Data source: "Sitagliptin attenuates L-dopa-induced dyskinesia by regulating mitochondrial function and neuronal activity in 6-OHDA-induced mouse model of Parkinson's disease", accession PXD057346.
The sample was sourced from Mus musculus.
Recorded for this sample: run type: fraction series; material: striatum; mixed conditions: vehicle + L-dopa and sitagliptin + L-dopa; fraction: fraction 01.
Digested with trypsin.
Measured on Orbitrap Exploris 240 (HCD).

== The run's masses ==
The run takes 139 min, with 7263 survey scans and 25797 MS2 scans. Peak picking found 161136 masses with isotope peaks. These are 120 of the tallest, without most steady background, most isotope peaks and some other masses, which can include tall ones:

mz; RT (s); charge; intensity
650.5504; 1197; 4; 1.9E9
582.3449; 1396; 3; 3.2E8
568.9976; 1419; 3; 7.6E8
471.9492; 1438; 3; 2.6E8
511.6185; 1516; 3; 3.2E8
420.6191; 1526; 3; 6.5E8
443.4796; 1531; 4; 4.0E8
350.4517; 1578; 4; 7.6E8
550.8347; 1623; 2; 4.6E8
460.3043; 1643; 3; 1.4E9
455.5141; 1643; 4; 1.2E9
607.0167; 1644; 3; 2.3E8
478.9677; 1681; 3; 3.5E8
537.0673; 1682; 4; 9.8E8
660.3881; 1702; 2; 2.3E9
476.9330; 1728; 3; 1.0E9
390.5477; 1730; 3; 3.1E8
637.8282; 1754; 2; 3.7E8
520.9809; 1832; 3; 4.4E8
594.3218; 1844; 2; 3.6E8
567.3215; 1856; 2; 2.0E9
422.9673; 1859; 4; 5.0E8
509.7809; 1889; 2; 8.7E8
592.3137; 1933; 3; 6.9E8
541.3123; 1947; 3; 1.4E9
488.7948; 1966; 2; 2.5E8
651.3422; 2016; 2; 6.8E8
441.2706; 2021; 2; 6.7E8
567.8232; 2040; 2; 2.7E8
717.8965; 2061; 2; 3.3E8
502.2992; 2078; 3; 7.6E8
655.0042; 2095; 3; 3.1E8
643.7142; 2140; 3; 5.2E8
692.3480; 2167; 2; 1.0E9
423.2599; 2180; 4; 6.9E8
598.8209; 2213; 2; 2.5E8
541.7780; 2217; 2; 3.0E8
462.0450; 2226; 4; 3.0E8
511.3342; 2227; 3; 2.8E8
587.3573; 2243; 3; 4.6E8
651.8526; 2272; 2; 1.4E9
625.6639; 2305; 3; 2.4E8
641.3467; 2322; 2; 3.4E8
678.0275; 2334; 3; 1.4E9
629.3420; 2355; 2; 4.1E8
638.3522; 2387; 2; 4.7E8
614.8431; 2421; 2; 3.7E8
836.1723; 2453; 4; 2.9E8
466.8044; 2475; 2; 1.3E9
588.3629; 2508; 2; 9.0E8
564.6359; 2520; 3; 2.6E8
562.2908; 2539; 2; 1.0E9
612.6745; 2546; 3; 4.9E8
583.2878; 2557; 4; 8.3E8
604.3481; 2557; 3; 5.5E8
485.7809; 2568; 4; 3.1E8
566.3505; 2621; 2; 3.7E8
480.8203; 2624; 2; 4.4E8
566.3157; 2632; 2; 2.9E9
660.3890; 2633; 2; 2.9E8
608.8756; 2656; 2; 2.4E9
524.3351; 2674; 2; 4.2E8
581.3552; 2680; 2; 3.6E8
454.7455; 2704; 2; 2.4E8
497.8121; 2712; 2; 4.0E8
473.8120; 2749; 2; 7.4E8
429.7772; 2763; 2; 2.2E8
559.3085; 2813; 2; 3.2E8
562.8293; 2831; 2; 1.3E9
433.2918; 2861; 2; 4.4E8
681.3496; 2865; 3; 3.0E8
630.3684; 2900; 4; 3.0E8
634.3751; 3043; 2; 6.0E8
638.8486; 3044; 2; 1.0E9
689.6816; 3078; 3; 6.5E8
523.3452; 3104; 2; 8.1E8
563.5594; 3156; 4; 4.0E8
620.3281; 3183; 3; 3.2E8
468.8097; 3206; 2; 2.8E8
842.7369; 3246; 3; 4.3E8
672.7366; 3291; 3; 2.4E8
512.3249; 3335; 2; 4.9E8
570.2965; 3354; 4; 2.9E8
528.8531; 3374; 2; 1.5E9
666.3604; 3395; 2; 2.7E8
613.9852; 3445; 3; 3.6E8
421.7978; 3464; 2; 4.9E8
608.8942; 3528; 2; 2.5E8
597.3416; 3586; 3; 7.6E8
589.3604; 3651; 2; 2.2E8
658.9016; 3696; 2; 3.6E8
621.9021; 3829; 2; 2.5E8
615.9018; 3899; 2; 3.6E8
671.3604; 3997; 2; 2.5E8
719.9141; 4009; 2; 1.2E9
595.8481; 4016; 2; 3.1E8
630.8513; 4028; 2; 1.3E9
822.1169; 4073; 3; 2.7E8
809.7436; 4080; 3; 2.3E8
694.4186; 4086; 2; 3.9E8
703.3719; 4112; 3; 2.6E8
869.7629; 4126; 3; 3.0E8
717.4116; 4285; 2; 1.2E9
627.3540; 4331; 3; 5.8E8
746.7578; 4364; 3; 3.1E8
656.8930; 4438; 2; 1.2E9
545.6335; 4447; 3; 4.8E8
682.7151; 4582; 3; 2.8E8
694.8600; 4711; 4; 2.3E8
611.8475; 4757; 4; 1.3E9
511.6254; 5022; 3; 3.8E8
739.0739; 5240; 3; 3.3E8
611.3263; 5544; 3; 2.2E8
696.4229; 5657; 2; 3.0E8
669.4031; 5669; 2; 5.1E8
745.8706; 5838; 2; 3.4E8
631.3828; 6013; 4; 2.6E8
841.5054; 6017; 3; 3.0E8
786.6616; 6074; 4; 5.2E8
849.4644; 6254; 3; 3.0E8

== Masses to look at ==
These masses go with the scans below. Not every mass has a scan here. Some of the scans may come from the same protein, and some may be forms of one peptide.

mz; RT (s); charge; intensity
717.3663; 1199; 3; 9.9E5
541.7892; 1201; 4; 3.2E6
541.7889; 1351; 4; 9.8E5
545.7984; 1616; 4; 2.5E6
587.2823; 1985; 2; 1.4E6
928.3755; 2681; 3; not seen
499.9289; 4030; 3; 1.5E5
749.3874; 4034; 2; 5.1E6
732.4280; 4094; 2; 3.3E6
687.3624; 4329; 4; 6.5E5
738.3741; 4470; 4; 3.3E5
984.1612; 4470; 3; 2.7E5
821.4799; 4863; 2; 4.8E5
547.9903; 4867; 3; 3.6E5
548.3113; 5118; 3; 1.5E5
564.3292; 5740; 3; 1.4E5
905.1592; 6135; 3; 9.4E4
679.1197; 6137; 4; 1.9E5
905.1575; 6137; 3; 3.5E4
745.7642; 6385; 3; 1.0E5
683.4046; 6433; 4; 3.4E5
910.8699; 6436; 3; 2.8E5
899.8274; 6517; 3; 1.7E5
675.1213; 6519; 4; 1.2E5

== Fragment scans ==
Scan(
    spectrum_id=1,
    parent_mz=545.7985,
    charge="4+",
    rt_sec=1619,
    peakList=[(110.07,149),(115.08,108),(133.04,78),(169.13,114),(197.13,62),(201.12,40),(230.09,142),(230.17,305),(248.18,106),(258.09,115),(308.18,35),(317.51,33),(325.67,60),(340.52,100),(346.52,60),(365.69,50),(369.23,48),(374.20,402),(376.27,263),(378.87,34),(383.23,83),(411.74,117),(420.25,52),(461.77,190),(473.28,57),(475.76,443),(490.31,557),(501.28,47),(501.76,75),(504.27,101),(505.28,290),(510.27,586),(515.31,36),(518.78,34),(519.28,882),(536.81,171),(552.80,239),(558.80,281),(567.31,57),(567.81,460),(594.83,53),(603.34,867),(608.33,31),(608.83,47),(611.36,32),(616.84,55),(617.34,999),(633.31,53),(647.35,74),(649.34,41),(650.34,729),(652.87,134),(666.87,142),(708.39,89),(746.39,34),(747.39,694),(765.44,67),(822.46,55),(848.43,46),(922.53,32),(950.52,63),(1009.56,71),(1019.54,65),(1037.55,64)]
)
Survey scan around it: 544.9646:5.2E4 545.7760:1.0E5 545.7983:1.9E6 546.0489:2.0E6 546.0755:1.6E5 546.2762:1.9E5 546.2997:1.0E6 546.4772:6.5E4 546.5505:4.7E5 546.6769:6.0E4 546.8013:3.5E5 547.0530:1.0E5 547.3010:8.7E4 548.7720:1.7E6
Best hit: (+229.16)-RELHGQSPVVTPC(+57.02)NK(+229.16), 99%
What each peak is:
- H immonium, 110.07
- C(cam) immonium, 133.04
- internal-PV-CO, 169.13
- internal-PV, 197.13
- internal-VT, 201.12
- internal-PC(+57.02)-CO, 230.09
- intact tag, 230.17
- internal-PC(+57.02), 258.09
- b6+++, 317.51
- y3++, 325.67
- b7+++, 346.52
- y4-NH3++, 365.69
- y4++, 374.20
- y1+, 376.27
- b8+++, 378.87
- b4++, 383.23
- b5++, 411.74
- y2-NH3+, 473.28
- b6++, 475.76
- y2+, 490.31
- b7-H2O++, 510.27
- b2+, 515.31
- b7++, 519.28
- b8-H2O++, 558.80
- b8++, 567.81
- b9-H2O++, 608.33
- b9-NH3++, 608.83
- b3-NH3+, 611.36
- b9++, 617.34
- y3-NH3+, 633.31
- y3+, 650.34
- b10++, 666.87
- b11-H2O++, 708.39
- y4+, 747.39
- b4+, 765.44
- b5+, 822.46
- y5+, 848.43
- a6+, 922.53
- b6+, 950.52
- a7+, 1009.56
- b7-H2O+, 1019.54
- b7+, 1037.55

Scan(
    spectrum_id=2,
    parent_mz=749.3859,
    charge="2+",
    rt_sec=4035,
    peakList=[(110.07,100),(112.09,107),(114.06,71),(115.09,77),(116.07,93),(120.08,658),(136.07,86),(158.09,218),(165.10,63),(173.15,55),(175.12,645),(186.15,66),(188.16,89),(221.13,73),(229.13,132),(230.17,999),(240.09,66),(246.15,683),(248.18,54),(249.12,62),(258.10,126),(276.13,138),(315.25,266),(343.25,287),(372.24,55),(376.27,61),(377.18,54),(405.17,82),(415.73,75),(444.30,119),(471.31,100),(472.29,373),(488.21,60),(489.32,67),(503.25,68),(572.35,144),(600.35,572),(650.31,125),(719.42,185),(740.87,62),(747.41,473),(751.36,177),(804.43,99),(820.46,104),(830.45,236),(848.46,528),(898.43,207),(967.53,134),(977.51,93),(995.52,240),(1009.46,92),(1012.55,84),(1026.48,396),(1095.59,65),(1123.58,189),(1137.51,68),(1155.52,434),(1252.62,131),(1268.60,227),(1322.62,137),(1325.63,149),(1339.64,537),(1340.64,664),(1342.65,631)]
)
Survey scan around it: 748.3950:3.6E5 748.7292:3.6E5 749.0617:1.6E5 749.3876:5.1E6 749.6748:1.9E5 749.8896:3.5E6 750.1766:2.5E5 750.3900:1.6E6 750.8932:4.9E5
Best hit: (+229.16)-LEQFTFQEAR, 99%
What each peak is:
- R-NH3 immonium, 112.09
- F immonium, 120.08
- y1-NH3+, 158.09
- y1+, 175.12
- internal-FT-CO, 221.13
- y2-NH3+, 229.13
- intact tag, 230.17
- internal-EQ-H2O, 240.09
- y2+, 246.15
- internal-FT, 249.12
- internal-EQ, 258.10
- internal-QF, 276.13
- a1+, 315.25
- b1+, 343.25
- internal-QFT, 377.18
- internal-EQF, 405.17
- a2+, 444.30
- b2+, 472.29
- y4+, 503.25
- a3+, 572.35
- b3+, 600.35
- y5+, 650.31
- a4+, 719.42
- precursor-NH3++, 740.87
- b4+, 747.41
- y6+, 751.36
- a5+, 820.46
- b5-H2O+, 830.45
- b5+, 848.46
- y7+, 898.43
- a6+, 967.53
- b6-H2O+, 977.51
- b6+, 995.52
- y8-NH3+, 1009.46
- y8+, 1026.48
- a7+, 1095.59
- b7+, 1123.58
- y9-H2O+, 1137.51
- y9+, 1155.52
- b8+, 1252.62

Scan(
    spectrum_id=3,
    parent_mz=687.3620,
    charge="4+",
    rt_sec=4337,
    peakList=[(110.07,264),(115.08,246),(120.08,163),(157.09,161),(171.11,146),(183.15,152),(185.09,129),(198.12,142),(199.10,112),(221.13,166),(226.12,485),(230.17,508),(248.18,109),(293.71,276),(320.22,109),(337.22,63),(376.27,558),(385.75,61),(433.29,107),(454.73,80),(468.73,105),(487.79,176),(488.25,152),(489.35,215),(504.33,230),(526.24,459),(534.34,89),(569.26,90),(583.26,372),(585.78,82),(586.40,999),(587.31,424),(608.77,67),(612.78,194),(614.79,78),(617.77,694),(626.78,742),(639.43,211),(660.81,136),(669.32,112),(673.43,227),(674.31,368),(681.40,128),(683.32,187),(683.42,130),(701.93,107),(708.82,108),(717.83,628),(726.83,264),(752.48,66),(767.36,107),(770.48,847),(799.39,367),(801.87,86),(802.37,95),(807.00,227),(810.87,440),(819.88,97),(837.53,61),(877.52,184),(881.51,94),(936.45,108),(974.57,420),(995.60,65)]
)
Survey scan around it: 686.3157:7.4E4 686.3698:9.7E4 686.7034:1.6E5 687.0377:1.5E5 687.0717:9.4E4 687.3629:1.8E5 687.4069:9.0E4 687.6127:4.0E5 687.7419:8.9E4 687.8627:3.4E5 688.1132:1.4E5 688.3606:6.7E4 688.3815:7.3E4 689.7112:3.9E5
Best hit: (+229.16)-EEVPDHDNSLSVSIPQPSPLK(+229.16), 99%
What each peak is:
- H immonium, 110.07
- internal-PS-CO, 157.09
- internal-PS, 185.09
- internal-PQ-CO, 198.12
- internal-PQ, 226.12
- intact tag, 230.17
- y3++, 293.71
- y4++, 337.22
- y1+, 376.27
- y5++, 385.75
- b6++, 468.73
- b2+, 488.25
- y2+, 489.35
- b7++, 526.24
- b8++, 583.26
- y3+, 586.40
- b3+, 587.31
- b9-H2O++, 617.77
- b9++, 626.78
- y4+, 673.43
- b10-H2O++, 674.31
- b10++, 683.32
- b11-H2O++, 717.83
- b11++, 726.83
- y5-H2O+, 752.48
- b12-H2O++, 767.36
- y5+, 770.48
- b5+, 799.39
- b13-H2O++, 810.87
- b13++, 819.88
- y6-NH3+, 881.51
- b6+, 936.45
- y7+, 995.60

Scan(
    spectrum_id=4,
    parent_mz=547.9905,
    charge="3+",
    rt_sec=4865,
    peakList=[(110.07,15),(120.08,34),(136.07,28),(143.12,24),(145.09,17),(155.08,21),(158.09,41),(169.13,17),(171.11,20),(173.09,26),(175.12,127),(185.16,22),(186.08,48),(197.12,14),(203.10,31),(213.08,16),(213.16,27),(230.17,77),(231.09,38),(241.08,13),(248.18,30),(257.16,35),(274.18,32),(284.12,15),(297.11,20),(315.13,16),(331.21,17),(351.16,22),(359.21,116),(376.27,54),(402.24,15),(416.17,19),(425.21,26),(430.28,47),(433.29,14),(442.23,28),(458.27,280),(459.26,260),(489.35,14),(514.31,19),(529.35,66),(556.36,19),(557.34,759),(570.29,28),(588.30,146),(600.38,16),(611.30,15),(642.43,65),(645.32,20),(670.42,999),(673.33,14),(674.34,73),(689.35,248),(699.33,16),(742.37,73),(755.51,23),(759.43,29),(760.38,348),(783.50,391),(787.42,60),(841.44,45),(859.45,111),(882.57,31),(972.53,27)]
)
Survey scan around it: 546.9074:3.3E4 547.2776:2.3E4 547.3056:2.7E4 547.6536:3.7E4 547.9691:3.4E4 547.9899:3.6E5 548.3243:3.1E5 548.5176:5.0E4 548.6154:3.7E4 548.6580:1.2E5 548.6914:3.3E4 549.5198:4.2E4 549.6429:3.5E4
Best hit: (+229.16)-EVVLLVATEGQVR, 99%
What each peak is:
- internal-VA-CO, 143.12
- internal-AT-CO, 145.09
- internal-AT-H2O, 155.08
- y1-NH3+, 158.09
- internal-VA, 171.11
- internal-AT, 173.09
- y1+, 175.12
- internal-VL-CO, 185.16
- internal-GQ, 186.08
- internal-TE-CO, 203.10
- internal-TE-H2O, 213.08
- internal-VL, 213.16
- intact tag, 230.17
- internal-TE, 231.09
- y2-NH3+, 257.16
- y2+, 274.18
- internal-EGQ-H2O, 297.11
- internal-EGQ, 315.13
- a1+, 331.21
- b1+, 359.21
- y3+, 402.24
- internal-TEGQ, 416.17
- a2+, 430.28
- y4-NH3+, 442.23
- b2+, 458.27
- y4+, 459.26
- a3+, 529.35
- b3+, 557.34
- y5-H2O+, 570.29
- y5+, 588.30
- a4+, 642.43
- b4+, 670.42
- y6+, 689.35
- y7-H2O+, 742.37
- a5+, 755.51
- y7+, 760.38
- b5+, 783.50
- y8-H2O+, 841.44
- y8+, 859.45
- b6+, 882.57
- y9+, 972.53

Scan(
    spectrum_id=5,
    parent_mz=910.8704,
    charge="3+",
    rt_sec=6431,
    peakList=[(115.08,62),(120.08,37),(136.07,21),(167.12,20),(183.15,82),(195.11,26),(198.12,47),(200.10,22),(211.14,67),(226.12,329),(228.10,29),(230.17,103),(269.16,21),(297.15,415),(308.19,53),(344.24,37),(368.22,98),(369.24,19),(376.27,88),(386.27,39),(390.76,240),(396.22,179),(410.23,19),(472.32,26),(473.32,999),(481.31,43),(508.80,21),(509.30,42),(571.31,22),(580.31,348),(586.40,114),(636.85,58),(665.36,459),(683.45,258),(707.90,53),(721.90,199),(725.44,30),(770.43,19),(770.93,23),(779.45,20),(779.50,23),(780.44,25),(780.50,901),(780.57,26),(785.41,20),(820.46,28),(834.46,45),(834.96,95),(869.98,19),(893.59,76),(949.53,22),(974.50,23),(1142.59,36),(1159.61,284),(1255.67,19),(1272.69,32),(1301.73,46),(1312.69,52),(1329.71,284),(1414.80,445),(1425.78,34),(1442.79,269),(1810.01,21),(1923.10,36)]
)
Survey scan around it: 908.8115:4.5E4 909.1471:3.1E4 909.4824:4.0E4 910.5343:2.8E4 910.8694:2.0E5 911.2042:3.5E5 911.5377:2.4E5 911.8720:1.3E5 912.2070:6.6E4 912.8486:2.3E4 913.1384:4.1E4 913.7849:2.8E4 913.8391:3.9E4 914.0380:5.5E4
Best hit: (+229.16)-RPLEATFDLGIPQAVLPPLPK(+229.16), 99%
What each peak is:
- F immonium, 120.08
- internal-PP-CO, 167.12
- internal-PL-CO, 183.15
- internal-PP, 195.11
- internal-PQ-CO, 198.12
- internal-QA, 200.10
- internal-PL, 211.14
- internal-PQ, 226.12
- intact tag, 230.17
- internal-PQA, 297.15
- internal-LPP, 308.19
- y1+, 376.27
- b1+, 386.27
- y5++, 390.76
- internal-GIPQ, 396.22
- internal-IPQA, 410.23
- y2+, 473.32
- internal-PQAVL, 509.30
- b8-H2O++, 571.31
- b8++, 580.31
- y3+, 586.40
- b9++, 636.85
- b10++, 665.36
- y4+, 683.45
- b11++, 721.90
- b4+, 725.44
- b12++, 770.43
- b12++ 13C, 770.93
- b5-NH3+, 779.45
- y5+, 780.50
- b13++, 834.46
- b14++, 869.98
- y6+, 893.59
- b8-NH3+, 1142.59
- b8+, 1159.61
- b9-NH3+, 1255.67
- b9+, 1272.69
- a10+, 1301.73
- b10-NH3+, 1312.69
- b10+, 1329.71
- a11+, 1414.80
- b11+, 1442.79

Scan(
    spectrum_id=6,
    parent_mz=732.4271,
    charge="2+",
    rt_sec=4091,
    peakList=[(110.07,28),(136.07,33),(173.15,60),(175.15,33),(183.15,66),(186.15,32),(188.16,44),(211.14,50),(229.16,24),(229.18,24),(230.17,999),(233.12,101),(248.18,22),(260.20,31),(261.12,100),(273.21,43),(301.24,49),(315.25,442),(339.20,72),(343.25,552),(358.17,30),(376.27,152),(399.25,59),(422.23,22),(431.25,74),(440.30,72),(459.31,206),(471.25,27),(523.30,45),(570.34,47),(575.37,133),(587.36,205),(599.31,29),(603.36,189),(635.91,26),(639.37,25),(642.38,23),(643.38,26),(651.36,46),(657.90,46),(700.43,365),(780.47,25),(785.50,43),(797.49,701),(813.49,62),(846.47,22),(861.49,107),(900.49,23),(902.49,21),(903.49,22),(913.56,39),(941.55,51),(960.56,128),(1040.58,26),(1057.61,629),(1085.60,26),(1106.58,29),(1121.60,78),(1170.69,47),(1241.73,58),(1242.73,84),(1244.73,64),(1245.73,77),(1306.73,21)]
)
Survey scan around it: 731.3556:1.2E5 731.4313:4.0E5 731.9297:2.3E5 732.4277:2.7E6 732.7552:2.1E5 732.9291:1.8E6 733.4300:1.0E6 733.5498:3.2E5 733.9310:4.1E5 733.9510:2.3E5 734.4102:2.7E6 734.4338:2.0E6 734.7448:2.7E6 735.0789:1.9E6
Best hit: (+229.16)-LPYPLQM(+15.99)K(+229.16), 99%
What each peak is:
- Y immonium, 136.07
- intact tag, 230.17
- a1+, 315.25
- internal-PLQ, 339.20
- b1+, 343.25
- internal-PYP, 358.17
- y1+, 376.27
- y5-CH4SO++, 399.25
- y5++, 431.25
- b2+, 440.30
- y2-CH4SO+, 459.31
- internal-PYPL, 471.25
- y2+, 523.30
- a3+, 575.37
- y3-CH4SO+, 587.36
- internal-PYPLQ, 599.31
- b3+, 603.36
- y3+, 651.36
- precursor-CH4SO++, 700.43
- a5+, 785.50
- y5-CH4SO+, 797.49
- b5+, 813.49
- y5+, 861.49
- a6+, 913.56
- b6+, 941.55
- y6-CH4SO+, 960.56
- y7-CH4SO+, 1057.61
- y7+, 1121.60

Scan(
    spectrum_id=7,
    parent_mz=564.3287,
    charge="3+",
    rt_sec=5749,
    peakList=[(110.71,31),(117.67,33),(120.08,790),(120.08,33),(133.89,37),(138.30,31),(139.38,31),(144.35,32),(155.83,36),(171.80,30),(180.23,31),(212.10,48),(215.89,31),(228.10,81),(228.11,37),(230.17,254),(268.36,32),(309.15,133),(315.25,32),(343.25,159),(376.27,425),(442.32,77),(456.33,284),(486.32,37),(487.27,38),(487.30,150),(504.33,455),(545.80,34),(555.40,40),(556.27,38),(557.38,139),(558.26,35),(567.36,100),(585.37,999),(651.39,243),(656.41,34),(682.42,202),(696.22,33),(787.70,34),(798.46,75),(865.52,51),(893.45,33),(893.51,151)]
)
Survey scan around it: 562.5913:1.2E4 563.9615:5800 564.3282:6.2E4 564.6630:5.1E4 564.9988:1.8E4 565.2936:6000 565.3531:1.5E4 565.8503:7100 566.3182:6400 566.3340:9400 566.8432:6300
Best hit: (+229.16)-LLEPPNFFQK(+229.16), 99%
What each peak is:
- F immonium, 120.08
- internal-PN, 212.10
- intact tag, 230.17
- internal-PPN, 309.15
- a1+, 315.25
- b1+, 343.25
- y1+, 376.27
- b2+, 456.33
- y2-H2O+, 486.32
- y2-NH3+, 487.30
- y2+, 504.33
- a3+, 557.38
- b3-H2O+, 567.36
- b3+, 585.37
- y3+, 651.39
- b4+, 682.42
- y4+, 798.46
- a6+, 865.52
- b6+, 893.51

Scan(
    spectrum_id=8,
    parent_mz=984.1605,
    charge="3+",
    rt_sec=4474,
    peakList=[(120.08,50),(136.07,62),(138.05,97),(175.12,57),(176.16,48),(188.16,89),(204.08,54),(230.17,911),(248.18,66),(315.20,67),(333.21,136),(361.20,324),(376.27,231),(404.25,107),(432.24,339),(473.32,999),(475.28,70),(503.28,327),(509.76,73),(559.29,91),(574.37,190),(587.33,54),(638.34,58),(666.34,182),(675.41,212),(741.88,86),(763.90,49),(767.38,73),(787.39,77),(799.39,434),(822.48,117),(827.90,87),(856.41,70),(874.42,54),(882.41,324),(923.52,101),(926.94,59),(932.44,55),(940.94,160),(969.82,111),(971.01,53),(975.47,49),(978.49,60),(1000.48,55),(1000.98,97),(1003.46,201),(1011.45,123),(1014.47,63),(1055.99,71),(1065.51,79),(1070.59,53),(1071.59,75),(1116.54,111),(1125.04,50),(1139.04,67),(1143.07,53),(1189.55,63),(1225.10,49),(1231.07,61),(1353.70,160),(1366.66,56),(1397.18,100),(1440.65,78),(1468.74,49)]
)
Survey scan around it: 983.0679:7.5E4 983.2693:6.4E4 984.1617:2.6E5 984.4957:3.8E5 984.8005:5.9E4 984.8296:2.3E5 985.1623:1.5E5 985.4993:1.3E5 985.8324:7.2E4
Best hit: (+229.16)-MAAYTDEGGK(+229.16)DGPEFTFTTPK(+229.16), 99%
What each peak is:
- F immonium, 120.08
- Y immonium, 136.07
- intact tag, 230.17
- a1+, 333.21
- b1+, 361.20
- y1+, 376.27
- a2+, 404.25
- b2+, 432.24
- y2+, 473.32
- a3+, 475.28
- b3+, 503.28
- y3+, 574.37
- internal-GGK(+229.16)D, 587.33
- a4+, 638.34
- b4+, 666.34
- y4+, 675.41
- b10++, 741.88
- b5+, 767.38
- b11++, 799.39
- y5+, 822.48
- b12++, 827.90
- b6+, 882.41
- y6+, 923.52
- b14-NH3++, 932.44
- b14++, 940.94
- precursor-NH3+++, 978.49
- b7+, 1011.45
- b15++, 1014.47
- b16-H2O++, 1055.99
- y7+, 1070.59
- y17++, 1143.07
- b19-NH3++, 1231.07
- y10+, 1353.70
- y11+, 1468.74

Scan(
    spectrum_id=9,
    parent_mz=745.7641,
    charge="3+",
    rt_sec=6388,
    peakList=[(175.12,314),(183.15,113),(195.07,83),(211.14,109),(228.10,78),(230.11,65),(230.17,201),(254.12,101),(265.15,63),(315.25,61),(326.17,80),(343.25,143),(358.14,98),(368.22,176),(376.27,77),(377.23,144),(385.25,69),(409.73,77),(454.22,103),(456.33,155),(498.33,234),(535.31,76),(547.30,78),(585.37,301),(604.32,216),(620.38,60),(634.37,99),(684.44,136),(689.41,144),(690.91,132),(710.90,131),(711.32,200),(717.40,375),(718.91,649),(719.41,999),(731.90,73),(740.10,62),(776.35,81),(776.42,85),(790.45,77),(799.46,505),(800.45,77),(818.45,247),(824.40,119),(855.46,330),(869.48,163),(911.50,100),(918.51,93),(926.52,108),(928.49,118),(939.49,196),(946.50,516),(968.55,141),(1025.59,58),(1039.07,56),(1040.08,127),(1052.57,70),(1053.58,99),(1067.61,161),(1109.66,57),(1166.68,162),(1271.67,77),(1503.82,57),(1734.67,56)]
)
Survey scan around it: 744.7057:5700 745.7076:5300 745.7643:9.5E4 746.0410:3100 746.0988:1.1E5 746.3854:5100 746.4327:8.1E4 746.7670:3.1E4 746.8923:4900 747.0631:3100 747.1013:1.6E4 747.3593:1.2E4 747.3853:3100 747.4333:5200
Best hit: (+229.16)-LLEVDNRVVLPMELPIR, 99%
What each peak is:
- y1+, 175.12
- internal-LP-CO, 183.15
- internal-LP, 211.14
- intact tag, 230.17
- a1+, 315.25
- b1+, 343.25
- internal-PME, 358.14
- y3-NH3+, 368.22
- y3+, 385.25
- b2+, 456.33
- y4+, 498.33
- b7++, 535.31
- b3+, 585.37
- b9++, 634.37
- b4+, 684.44
- b10++, 690.91
- y12++, 718.91
- y12++ 13C, 719.41
- y13++, 776.42
- b5+, 799.46
- y7+, 855.46
- b13++, 869.48
- y8+, 968.55
- b7-NH3+, 1052.57
- y9+, 1067.61
- y10+, 1166.68

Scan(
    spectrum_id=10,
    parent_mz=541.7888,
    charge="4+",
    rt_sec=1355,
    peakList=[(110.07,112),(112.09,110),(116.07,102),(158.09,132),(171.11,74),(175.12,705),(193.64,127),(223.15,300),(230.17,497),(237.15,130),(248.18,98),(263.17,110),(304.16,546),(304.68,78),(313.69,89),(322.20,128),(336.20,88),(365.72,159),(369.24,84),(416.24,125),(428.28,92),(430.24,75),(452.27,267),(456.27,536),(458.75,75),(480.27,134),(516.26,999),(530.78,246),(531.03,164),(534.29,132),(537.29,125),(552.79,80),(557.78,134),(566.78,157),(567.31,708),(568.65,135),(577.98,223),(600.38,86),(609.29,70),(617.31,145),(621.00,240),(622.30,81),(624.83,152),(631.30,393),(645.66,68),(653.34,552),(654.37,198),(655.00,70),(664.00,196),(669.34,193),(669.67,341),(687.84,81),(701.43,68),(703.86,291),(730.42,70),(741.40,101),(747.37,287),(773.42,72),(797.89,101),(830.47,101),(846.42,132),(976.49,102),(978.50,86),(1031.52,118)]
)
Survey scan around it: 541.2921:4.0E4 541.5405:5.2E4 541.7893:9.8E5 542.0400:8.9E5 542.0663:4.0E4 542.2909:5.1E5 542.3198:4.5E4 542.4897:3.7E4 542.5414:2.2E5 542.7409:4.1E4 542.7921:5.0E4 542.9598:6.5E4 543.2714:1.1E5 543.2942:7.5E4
Best hit: (+229.16)-RSPTSTGDTELK(+229.16)EER, 99%
What each peak is:
- R-NH3 immonium, 112.09
- y1-NH3+, 158.09
- y1+, 175.12
- b1++, 193.64
- intact tag, 230.17
- b2++, 237.15
- y2+, 304.16
- b4++, 336.20
- b6++, 430.24
- y5++, 452.27
- b2-NH3+, 456.27
- b7++, 458.75
- b8++, 516.26
- precursor-H2O++++, 537.29
- b9-H2O++, 557.78
- b9++, 566.78
- y7++, 567.31
- b12+++, 577.98
- internal-ELK(+229.16), 600.38
- b13+++, 621.00
- b10-H2O++, 622.30
- y8++, 624.83
- b10++, 631.30
- y9++, 653.34
- b4-NH3+, 654.37
- b11++, 687.84
- internal-TELK(+229.16), 701.43
- y10++, 703.86
- b5-NH3+, 741.40
- y11++, 747.37
- y4-NH3+, 773.42
- y12++, 797.89
- y13++, 846.42
- b8+, 1031.52

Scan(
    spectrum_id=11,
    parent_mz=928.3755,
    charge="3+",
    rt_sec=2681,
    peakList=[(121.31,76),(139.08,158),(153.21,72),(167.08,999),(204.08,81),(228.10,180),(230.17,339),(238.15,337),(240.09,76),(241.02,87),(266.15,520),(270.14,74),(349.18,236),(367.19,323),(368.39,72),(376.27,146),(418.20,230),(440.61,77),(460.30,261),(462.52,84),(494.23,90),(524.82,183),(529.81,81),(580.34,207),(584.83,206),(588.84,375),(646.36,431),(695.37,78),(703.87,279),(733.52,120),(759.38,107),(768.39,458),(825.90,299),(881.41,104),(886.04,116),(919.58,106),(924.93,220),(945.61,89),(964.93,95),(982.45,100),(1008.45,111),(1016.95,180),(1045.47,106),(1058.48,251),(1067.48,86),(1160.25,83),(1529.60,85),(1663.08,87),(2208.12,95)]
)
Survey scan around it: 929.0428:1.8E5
Best hit: not identified

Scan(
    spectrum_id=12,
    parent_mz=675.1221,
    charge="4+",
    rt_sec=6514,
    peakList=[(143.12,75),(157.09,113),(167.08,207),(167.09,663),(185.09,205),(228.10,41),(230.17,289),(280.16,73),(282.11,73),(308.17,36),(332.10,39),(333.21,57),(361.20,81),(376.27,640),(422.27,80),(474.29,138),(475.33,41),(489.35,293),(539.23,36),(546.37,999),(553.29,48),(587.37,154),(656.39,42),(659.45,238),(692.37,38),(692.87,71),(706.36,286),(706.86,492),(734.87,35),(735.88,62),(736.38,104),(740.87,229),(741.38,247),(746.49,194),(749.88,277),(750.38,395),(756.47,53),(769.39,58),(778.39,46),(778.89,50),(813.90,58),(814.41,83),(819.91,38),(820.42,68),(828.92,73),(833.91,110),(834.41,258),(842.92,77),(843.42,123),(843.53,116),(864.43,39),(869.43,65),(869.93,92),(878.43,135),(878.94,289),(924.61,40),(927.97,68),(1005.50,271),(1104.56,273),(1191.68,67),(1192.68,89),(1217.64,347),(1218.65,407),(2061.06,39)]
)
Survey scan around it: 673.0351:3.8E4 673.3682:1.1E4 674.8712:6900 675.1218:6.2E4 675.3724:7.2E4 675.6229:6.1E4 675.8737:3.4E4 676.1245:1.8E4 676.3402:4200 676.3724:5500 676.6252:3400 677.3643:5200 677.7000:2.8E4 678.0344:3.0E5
Best hit: (+229.16)-MLISSEDVLH(+57.02)SWAVPSLGLK(+229.16), 90%
What each peak is:
- internal-PS-CO, 157.09
- internal-PS-H2O, 167.08
- internal-PS, 185.09
- intact tag, 230.17
- internal-H(+57.02)S, 282.11
- internal-LH(+57.02), 308.17
- internal-SED, 332.10
- a1+, 333.21
- b1+, 361.20
- y1+, 376.27
- y6++, 422.27
- b2+, 474.29
- y2+, 489.35
- internal-H(+57.02)SWA, 539.23
- y3+, 546.37
- b3+, 587.37
- b4-H2O+, 656.39
- y4+, 659.45
- b10++, 706.36
- b10++ 13C, 706.86
- b11-H2O++, 740.87
- b11-H2O++ 13C, 741.38
- y5+, 746.49
- b11++, 749.88
- b11++ 13C, 750.38
- b12-H2O++, 833.91
- b12++, 842.92
- b12++ 13C, 843.42
- y6+, 843.53
- b13-H2O++, 869.43
- b13-H2O++ 13C, 869.93
- b13++, 878.43
- b14++, 927.97
- b7+, 1005.50
- b8+, 1104.56
- b9+, 1217.64
- b9+ 13C, 1218.65

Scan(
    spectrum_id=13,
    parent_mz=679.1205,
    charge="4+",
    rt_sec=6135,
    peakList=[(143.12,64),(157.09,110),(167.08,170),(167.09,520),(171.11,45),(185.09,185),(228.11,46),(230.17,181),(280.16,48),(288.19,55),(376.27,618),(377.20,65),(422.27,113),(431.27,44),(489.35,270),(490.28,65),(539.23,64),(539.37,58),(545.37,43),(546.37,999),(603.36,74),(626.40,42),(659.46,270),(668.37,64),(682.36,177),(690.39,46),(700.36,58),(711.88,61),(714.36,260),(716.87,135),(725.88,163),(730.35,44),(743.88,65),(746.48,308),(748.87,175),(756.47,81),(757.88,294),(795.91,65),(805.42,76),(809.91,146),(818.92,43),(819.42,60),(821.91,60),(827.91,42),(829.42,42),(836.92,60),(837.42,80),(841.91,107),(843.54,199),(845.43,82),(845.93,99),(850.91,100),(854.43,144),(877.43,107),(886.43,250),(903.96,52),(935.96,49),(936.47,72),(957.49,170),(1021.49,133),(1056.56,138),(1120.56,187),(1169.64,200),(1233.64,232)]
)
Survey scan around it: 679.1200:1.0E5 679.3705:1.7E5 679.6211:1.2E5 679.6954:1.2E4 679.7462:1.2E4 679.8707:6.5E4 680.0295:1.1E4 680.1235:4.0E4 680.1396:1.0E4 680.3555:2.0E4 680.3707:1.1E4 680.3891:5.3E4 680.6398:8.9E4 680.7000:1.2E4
Against scan 12, the neutral mass is about 15.99 Da heavier. The peaks in common include that scan's y1+, y2+, y3+, y4+, y5+, y6+ and y6++. Moved by the same mass: scan 12's b1+ to 377.20, b2+ to 490.28, b3+ to 603.36, b7+ to 1021.49, b8+ to 1120.56.
Best hit: (+229.16)-M(+15.99)LISSEDVLH(+57.02)SWAVPSLGLK(+229.16), 90%
What each peak is:
- internal-AV-CO, 143.12
- internal-PS-CO, 157.09
- internal-PS-H2O, 167.08
- internal-AV, 171.11
- internal-PS, 185.09
- intact tag, 230.17
- y1+, 376.27
- b1+, 377.20
- y6++, 422.27
- y2+, 489.35
- b2+, 490.28
- internal-H(+57.02)SWA, 539.23
- b3-CH4SO+, 539.37
- y3+, 546.37
- b3+, 603.36
- b4-CH4SO+, 626.40
- y4+, 659.46
- b4+, 690.39
- b10++, 714.36
- y5+, 746.48
- b11-H2O++, 748.87
- b11++, 757.88
- b12-H2O++, 841.91
- y6+, 843.54
- b12++, 850.91
- b13-H2O++, 877.43
- b13++, 886.43
- b14++, 935.96
- b14++ 13C, 936.47
- b7-CH4SO+, 957.49
- b7+, 1021.49
- b8-CH4SO+, 1056.56
- b8+, 1120.56
- b9-CH4SO+, 1169.64
- b9+, 1233.64

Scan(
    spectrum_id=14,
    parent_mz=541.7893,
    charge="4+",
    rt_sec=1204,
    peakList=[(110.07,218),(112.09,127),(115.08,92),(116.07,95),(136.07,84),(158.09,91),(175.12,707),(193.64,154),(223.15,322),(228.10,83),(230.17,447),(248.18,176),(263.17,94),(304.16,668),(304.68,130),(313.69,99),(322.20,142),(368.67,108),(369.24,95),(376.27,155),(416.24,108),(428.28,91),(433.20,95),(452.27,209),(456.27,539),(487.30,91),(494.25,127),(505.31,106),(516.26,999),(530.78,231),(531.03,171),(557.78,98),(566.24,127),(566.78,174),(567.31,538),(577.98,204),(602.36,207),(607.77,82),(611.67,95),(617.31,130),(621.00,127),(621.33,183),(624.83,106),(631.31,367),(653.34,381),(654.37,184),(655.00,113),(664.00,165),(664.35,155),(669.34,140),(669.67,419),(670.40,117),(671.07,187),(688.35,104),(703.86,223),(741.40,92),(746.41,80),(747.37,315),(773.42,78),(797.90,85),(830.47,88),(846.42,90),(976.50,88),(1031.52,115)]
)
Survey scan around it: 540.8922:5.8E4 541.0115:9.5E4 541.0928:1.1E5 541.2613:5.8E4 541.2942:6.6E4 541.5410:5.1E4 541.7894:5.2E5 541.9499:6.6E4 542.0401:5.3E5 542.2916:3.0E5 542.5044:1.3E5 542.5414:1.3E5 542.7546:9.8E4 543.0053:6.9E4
Same precursor as scan 10, but 3 min earlier. Shared peaks include that scan's y5++, y7++, y8++, y9++, y10++, y11++, y12++ and y13++.
Best hit: (+229.16)-RSPTSTGDTELK(+229.16)EER, 99%
What each peak is:
- R-NH3 immonium, 112.09
- y1-NH3+, 158.09
- y1+, 175.12
- b1++, 193.64
- intact tag, 230.17
- y2+, 304.16
- y3+, 433.20
- y5++, 452.27
- b2-NH3+, 456.27
- internal-K(+229.16)E, 487.30
- b8++, 516.26
- b9-H2O++, 557.78
- b9++, 566.78
- y7++, 567.31
- b12+++, 577.98
- b13+++, 621.00
- b13+++ 13C, 621.33
- y8++, 624.83
- b10++, 631.31
- y9++, 653.34
- b4-NH3+, 654.37
- y10++, 703.86
- b5-NH3+, 741.40
- y11++, 747.37
- y4-NH3+, 773.42
- y12++, 797.90
- y13++, 846.42
- b8+, 1031.52

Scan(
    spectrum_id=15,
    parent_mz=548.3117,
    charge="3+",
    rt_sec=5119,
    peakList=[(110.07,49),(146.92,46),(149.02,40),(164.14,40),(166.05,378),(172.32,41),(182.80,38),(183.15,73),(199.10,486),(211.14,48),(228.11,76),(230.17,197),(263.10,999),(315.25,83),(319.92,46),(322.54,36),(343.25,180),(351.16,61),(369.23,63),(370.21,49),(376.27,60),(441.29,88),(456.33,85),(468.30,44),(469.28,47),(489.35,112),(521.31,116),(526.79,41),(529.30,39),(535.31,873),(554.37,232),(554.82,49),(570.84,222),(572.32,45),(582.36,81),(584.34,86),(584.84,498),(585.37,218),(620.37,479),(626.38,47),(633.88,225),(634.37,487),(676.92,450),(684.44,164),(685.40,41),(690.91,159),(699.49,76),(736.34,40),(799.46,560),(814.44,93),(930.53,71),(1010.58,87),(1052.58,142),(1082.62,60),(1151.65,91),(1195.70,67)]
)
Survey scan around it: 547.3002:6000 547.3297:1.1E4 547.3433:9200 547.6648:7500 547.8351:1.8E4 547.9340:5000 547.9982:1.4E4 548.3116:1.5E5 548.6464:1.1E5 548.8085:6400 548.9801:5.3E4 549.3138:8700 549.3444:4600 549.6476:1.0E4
Against scan 9, this peptide measures about 592.36 Da lighter. Recurring here: that scan's b1+, b2+, b3+, b4+, b5+, b7++, b9++ and b10++. Shifted by that mass: that scan's y7+ to 263.10 (y2+ here).
Best hit: (+229.16)-LLEVDNRVVLPM(+15.99), 99%
What each peak is:
- y1+, 166.05
- internal-LP-CO, 183.15
- y2-CH4SO+, 199.10
- internal-LP, 211.14
- intact tag, 230.17
- y2+, 263.10
- a1+, 315.25
- b1+, 343.25
- internal-NRV, 370.21
- b2+, 456.33
- internal-NRVV, 469.28
- b7-NH3++, 526.79
- b7++, 535.31
- b8++, 584.84
- b3+, 585.37
- b9++, 634.37
- b4+, 684.44
- b10++, 690.91
- b5+, 799.46
- b7-NH3+, 1052.58
- b8-NH3+, 1151.65

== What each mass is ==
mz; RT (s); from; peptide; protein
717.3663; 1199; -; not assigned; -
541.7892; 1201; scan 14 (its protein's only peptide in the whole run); (+229.16)-RSPTSTGDTELK(+229.16)EER; Mark4 (rests on one peptide)
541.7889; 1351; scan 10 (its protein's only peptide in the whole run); (+229.16)-RSPTSTGDTELK(+229.16)EER; Mark4 (rests on one peptide)
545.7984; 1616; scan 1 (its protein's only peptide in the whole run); (+229.16)-RELHGQSPVVTPC(+57.02)NK(+229.16); Cpsf6 (rests on one peptide)
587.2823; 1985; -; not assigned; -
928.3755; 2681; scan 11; not assigned; -
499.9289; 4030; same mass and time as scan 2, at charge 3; (+229.16)-LEQFTFQEAR; Acan
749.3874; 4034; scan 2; (+229.16)-LEQFTFQEAR; Acan
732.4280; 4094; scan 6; (+229.16)-LPYPLQM(+15.99)K(+229.16); Emc7
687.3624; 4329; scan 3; (+229.16)-EEVPDHDNSLSVSIPQPSPLK(+229.16); Acan
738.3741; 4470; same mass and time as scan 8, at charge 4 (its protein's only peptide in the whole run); (+229.16)-MAAYTDEGGK(+229.16)DGPEFTFTTPK(+229.16); Il6st (rests on one peptide)
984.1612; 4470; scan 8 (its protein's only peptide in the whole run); (+229.16)-MAAYTDEGGK(+229.16)DGPEFTFTTPK(+229.16); Il6st (rests on one peptide)
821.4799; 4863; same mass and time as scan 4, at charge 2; (+229.16)-EVVLLVATEGQVR; Acan
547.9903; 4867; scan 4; (+229.16)-EVVLLVATEGQVR; Acan
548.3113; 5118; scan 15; (+229.16)-LLEVDNRVVLPM(+15.99); Mtco2
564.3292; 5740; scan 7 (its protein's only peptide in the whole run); (+229.16)-LLEPPNFFQK(+229.16); Papolg (rests on one peptide)
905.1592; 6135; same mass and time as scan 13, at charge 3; (+229.16)-M(+15.99)LISSEDVLH(+57.02)SWAVPSLGLK(+229.16); Mtco2
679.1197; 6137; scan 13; (+229.16)-M(+15.99)LISSEDVLH(+57.02)SWAVPSLGLK(+229.16); Mtco2
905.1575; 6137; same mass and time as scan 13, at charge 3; (+229.16)-M(+15.99)LISSEDVLH(+57.02)SWAVPSLGLK(+229.16); Mtco2
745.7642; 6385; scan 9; (+229.16)-LLEVDNRVVLPMELPIR; Mtco2
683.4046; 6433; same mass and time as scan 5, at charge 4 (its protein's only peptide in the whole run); (+229.16)-RPLEATFDLGIPQAVLPPLPK(+229.16); Mbnl1 (rests on one peptide)
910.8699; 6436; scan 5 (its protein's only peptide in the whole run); (+229.16)-RPLEATFDLGIPQAVLPPLPK(+229.16); Mbnl1 (rests on one peptide)
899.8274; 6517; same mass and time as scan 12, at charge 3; (+229.16)-MLISSEDVLH(+57.02)SWAVPSLGLK(+229.16); Mtco2
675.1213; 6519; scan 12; (+229.16)-MLISSEDVLH(+57.02)SWAVPSLGLK(+229.16); Mtco2

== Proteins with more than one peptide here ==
- Scans 2, 3 and 4: 3 peptides of Aggrecan core protein (Acan, Q61282). These scans cover residues 20-40, 83-95 and 595-604 of its 2132 residues.
- Scans 9, 12, 13 and 15: 3 peptides of Cytochrome c oxidase subunit 2 (Mtco2, P00405). These scans cover residues 135-171 of its 227 residues.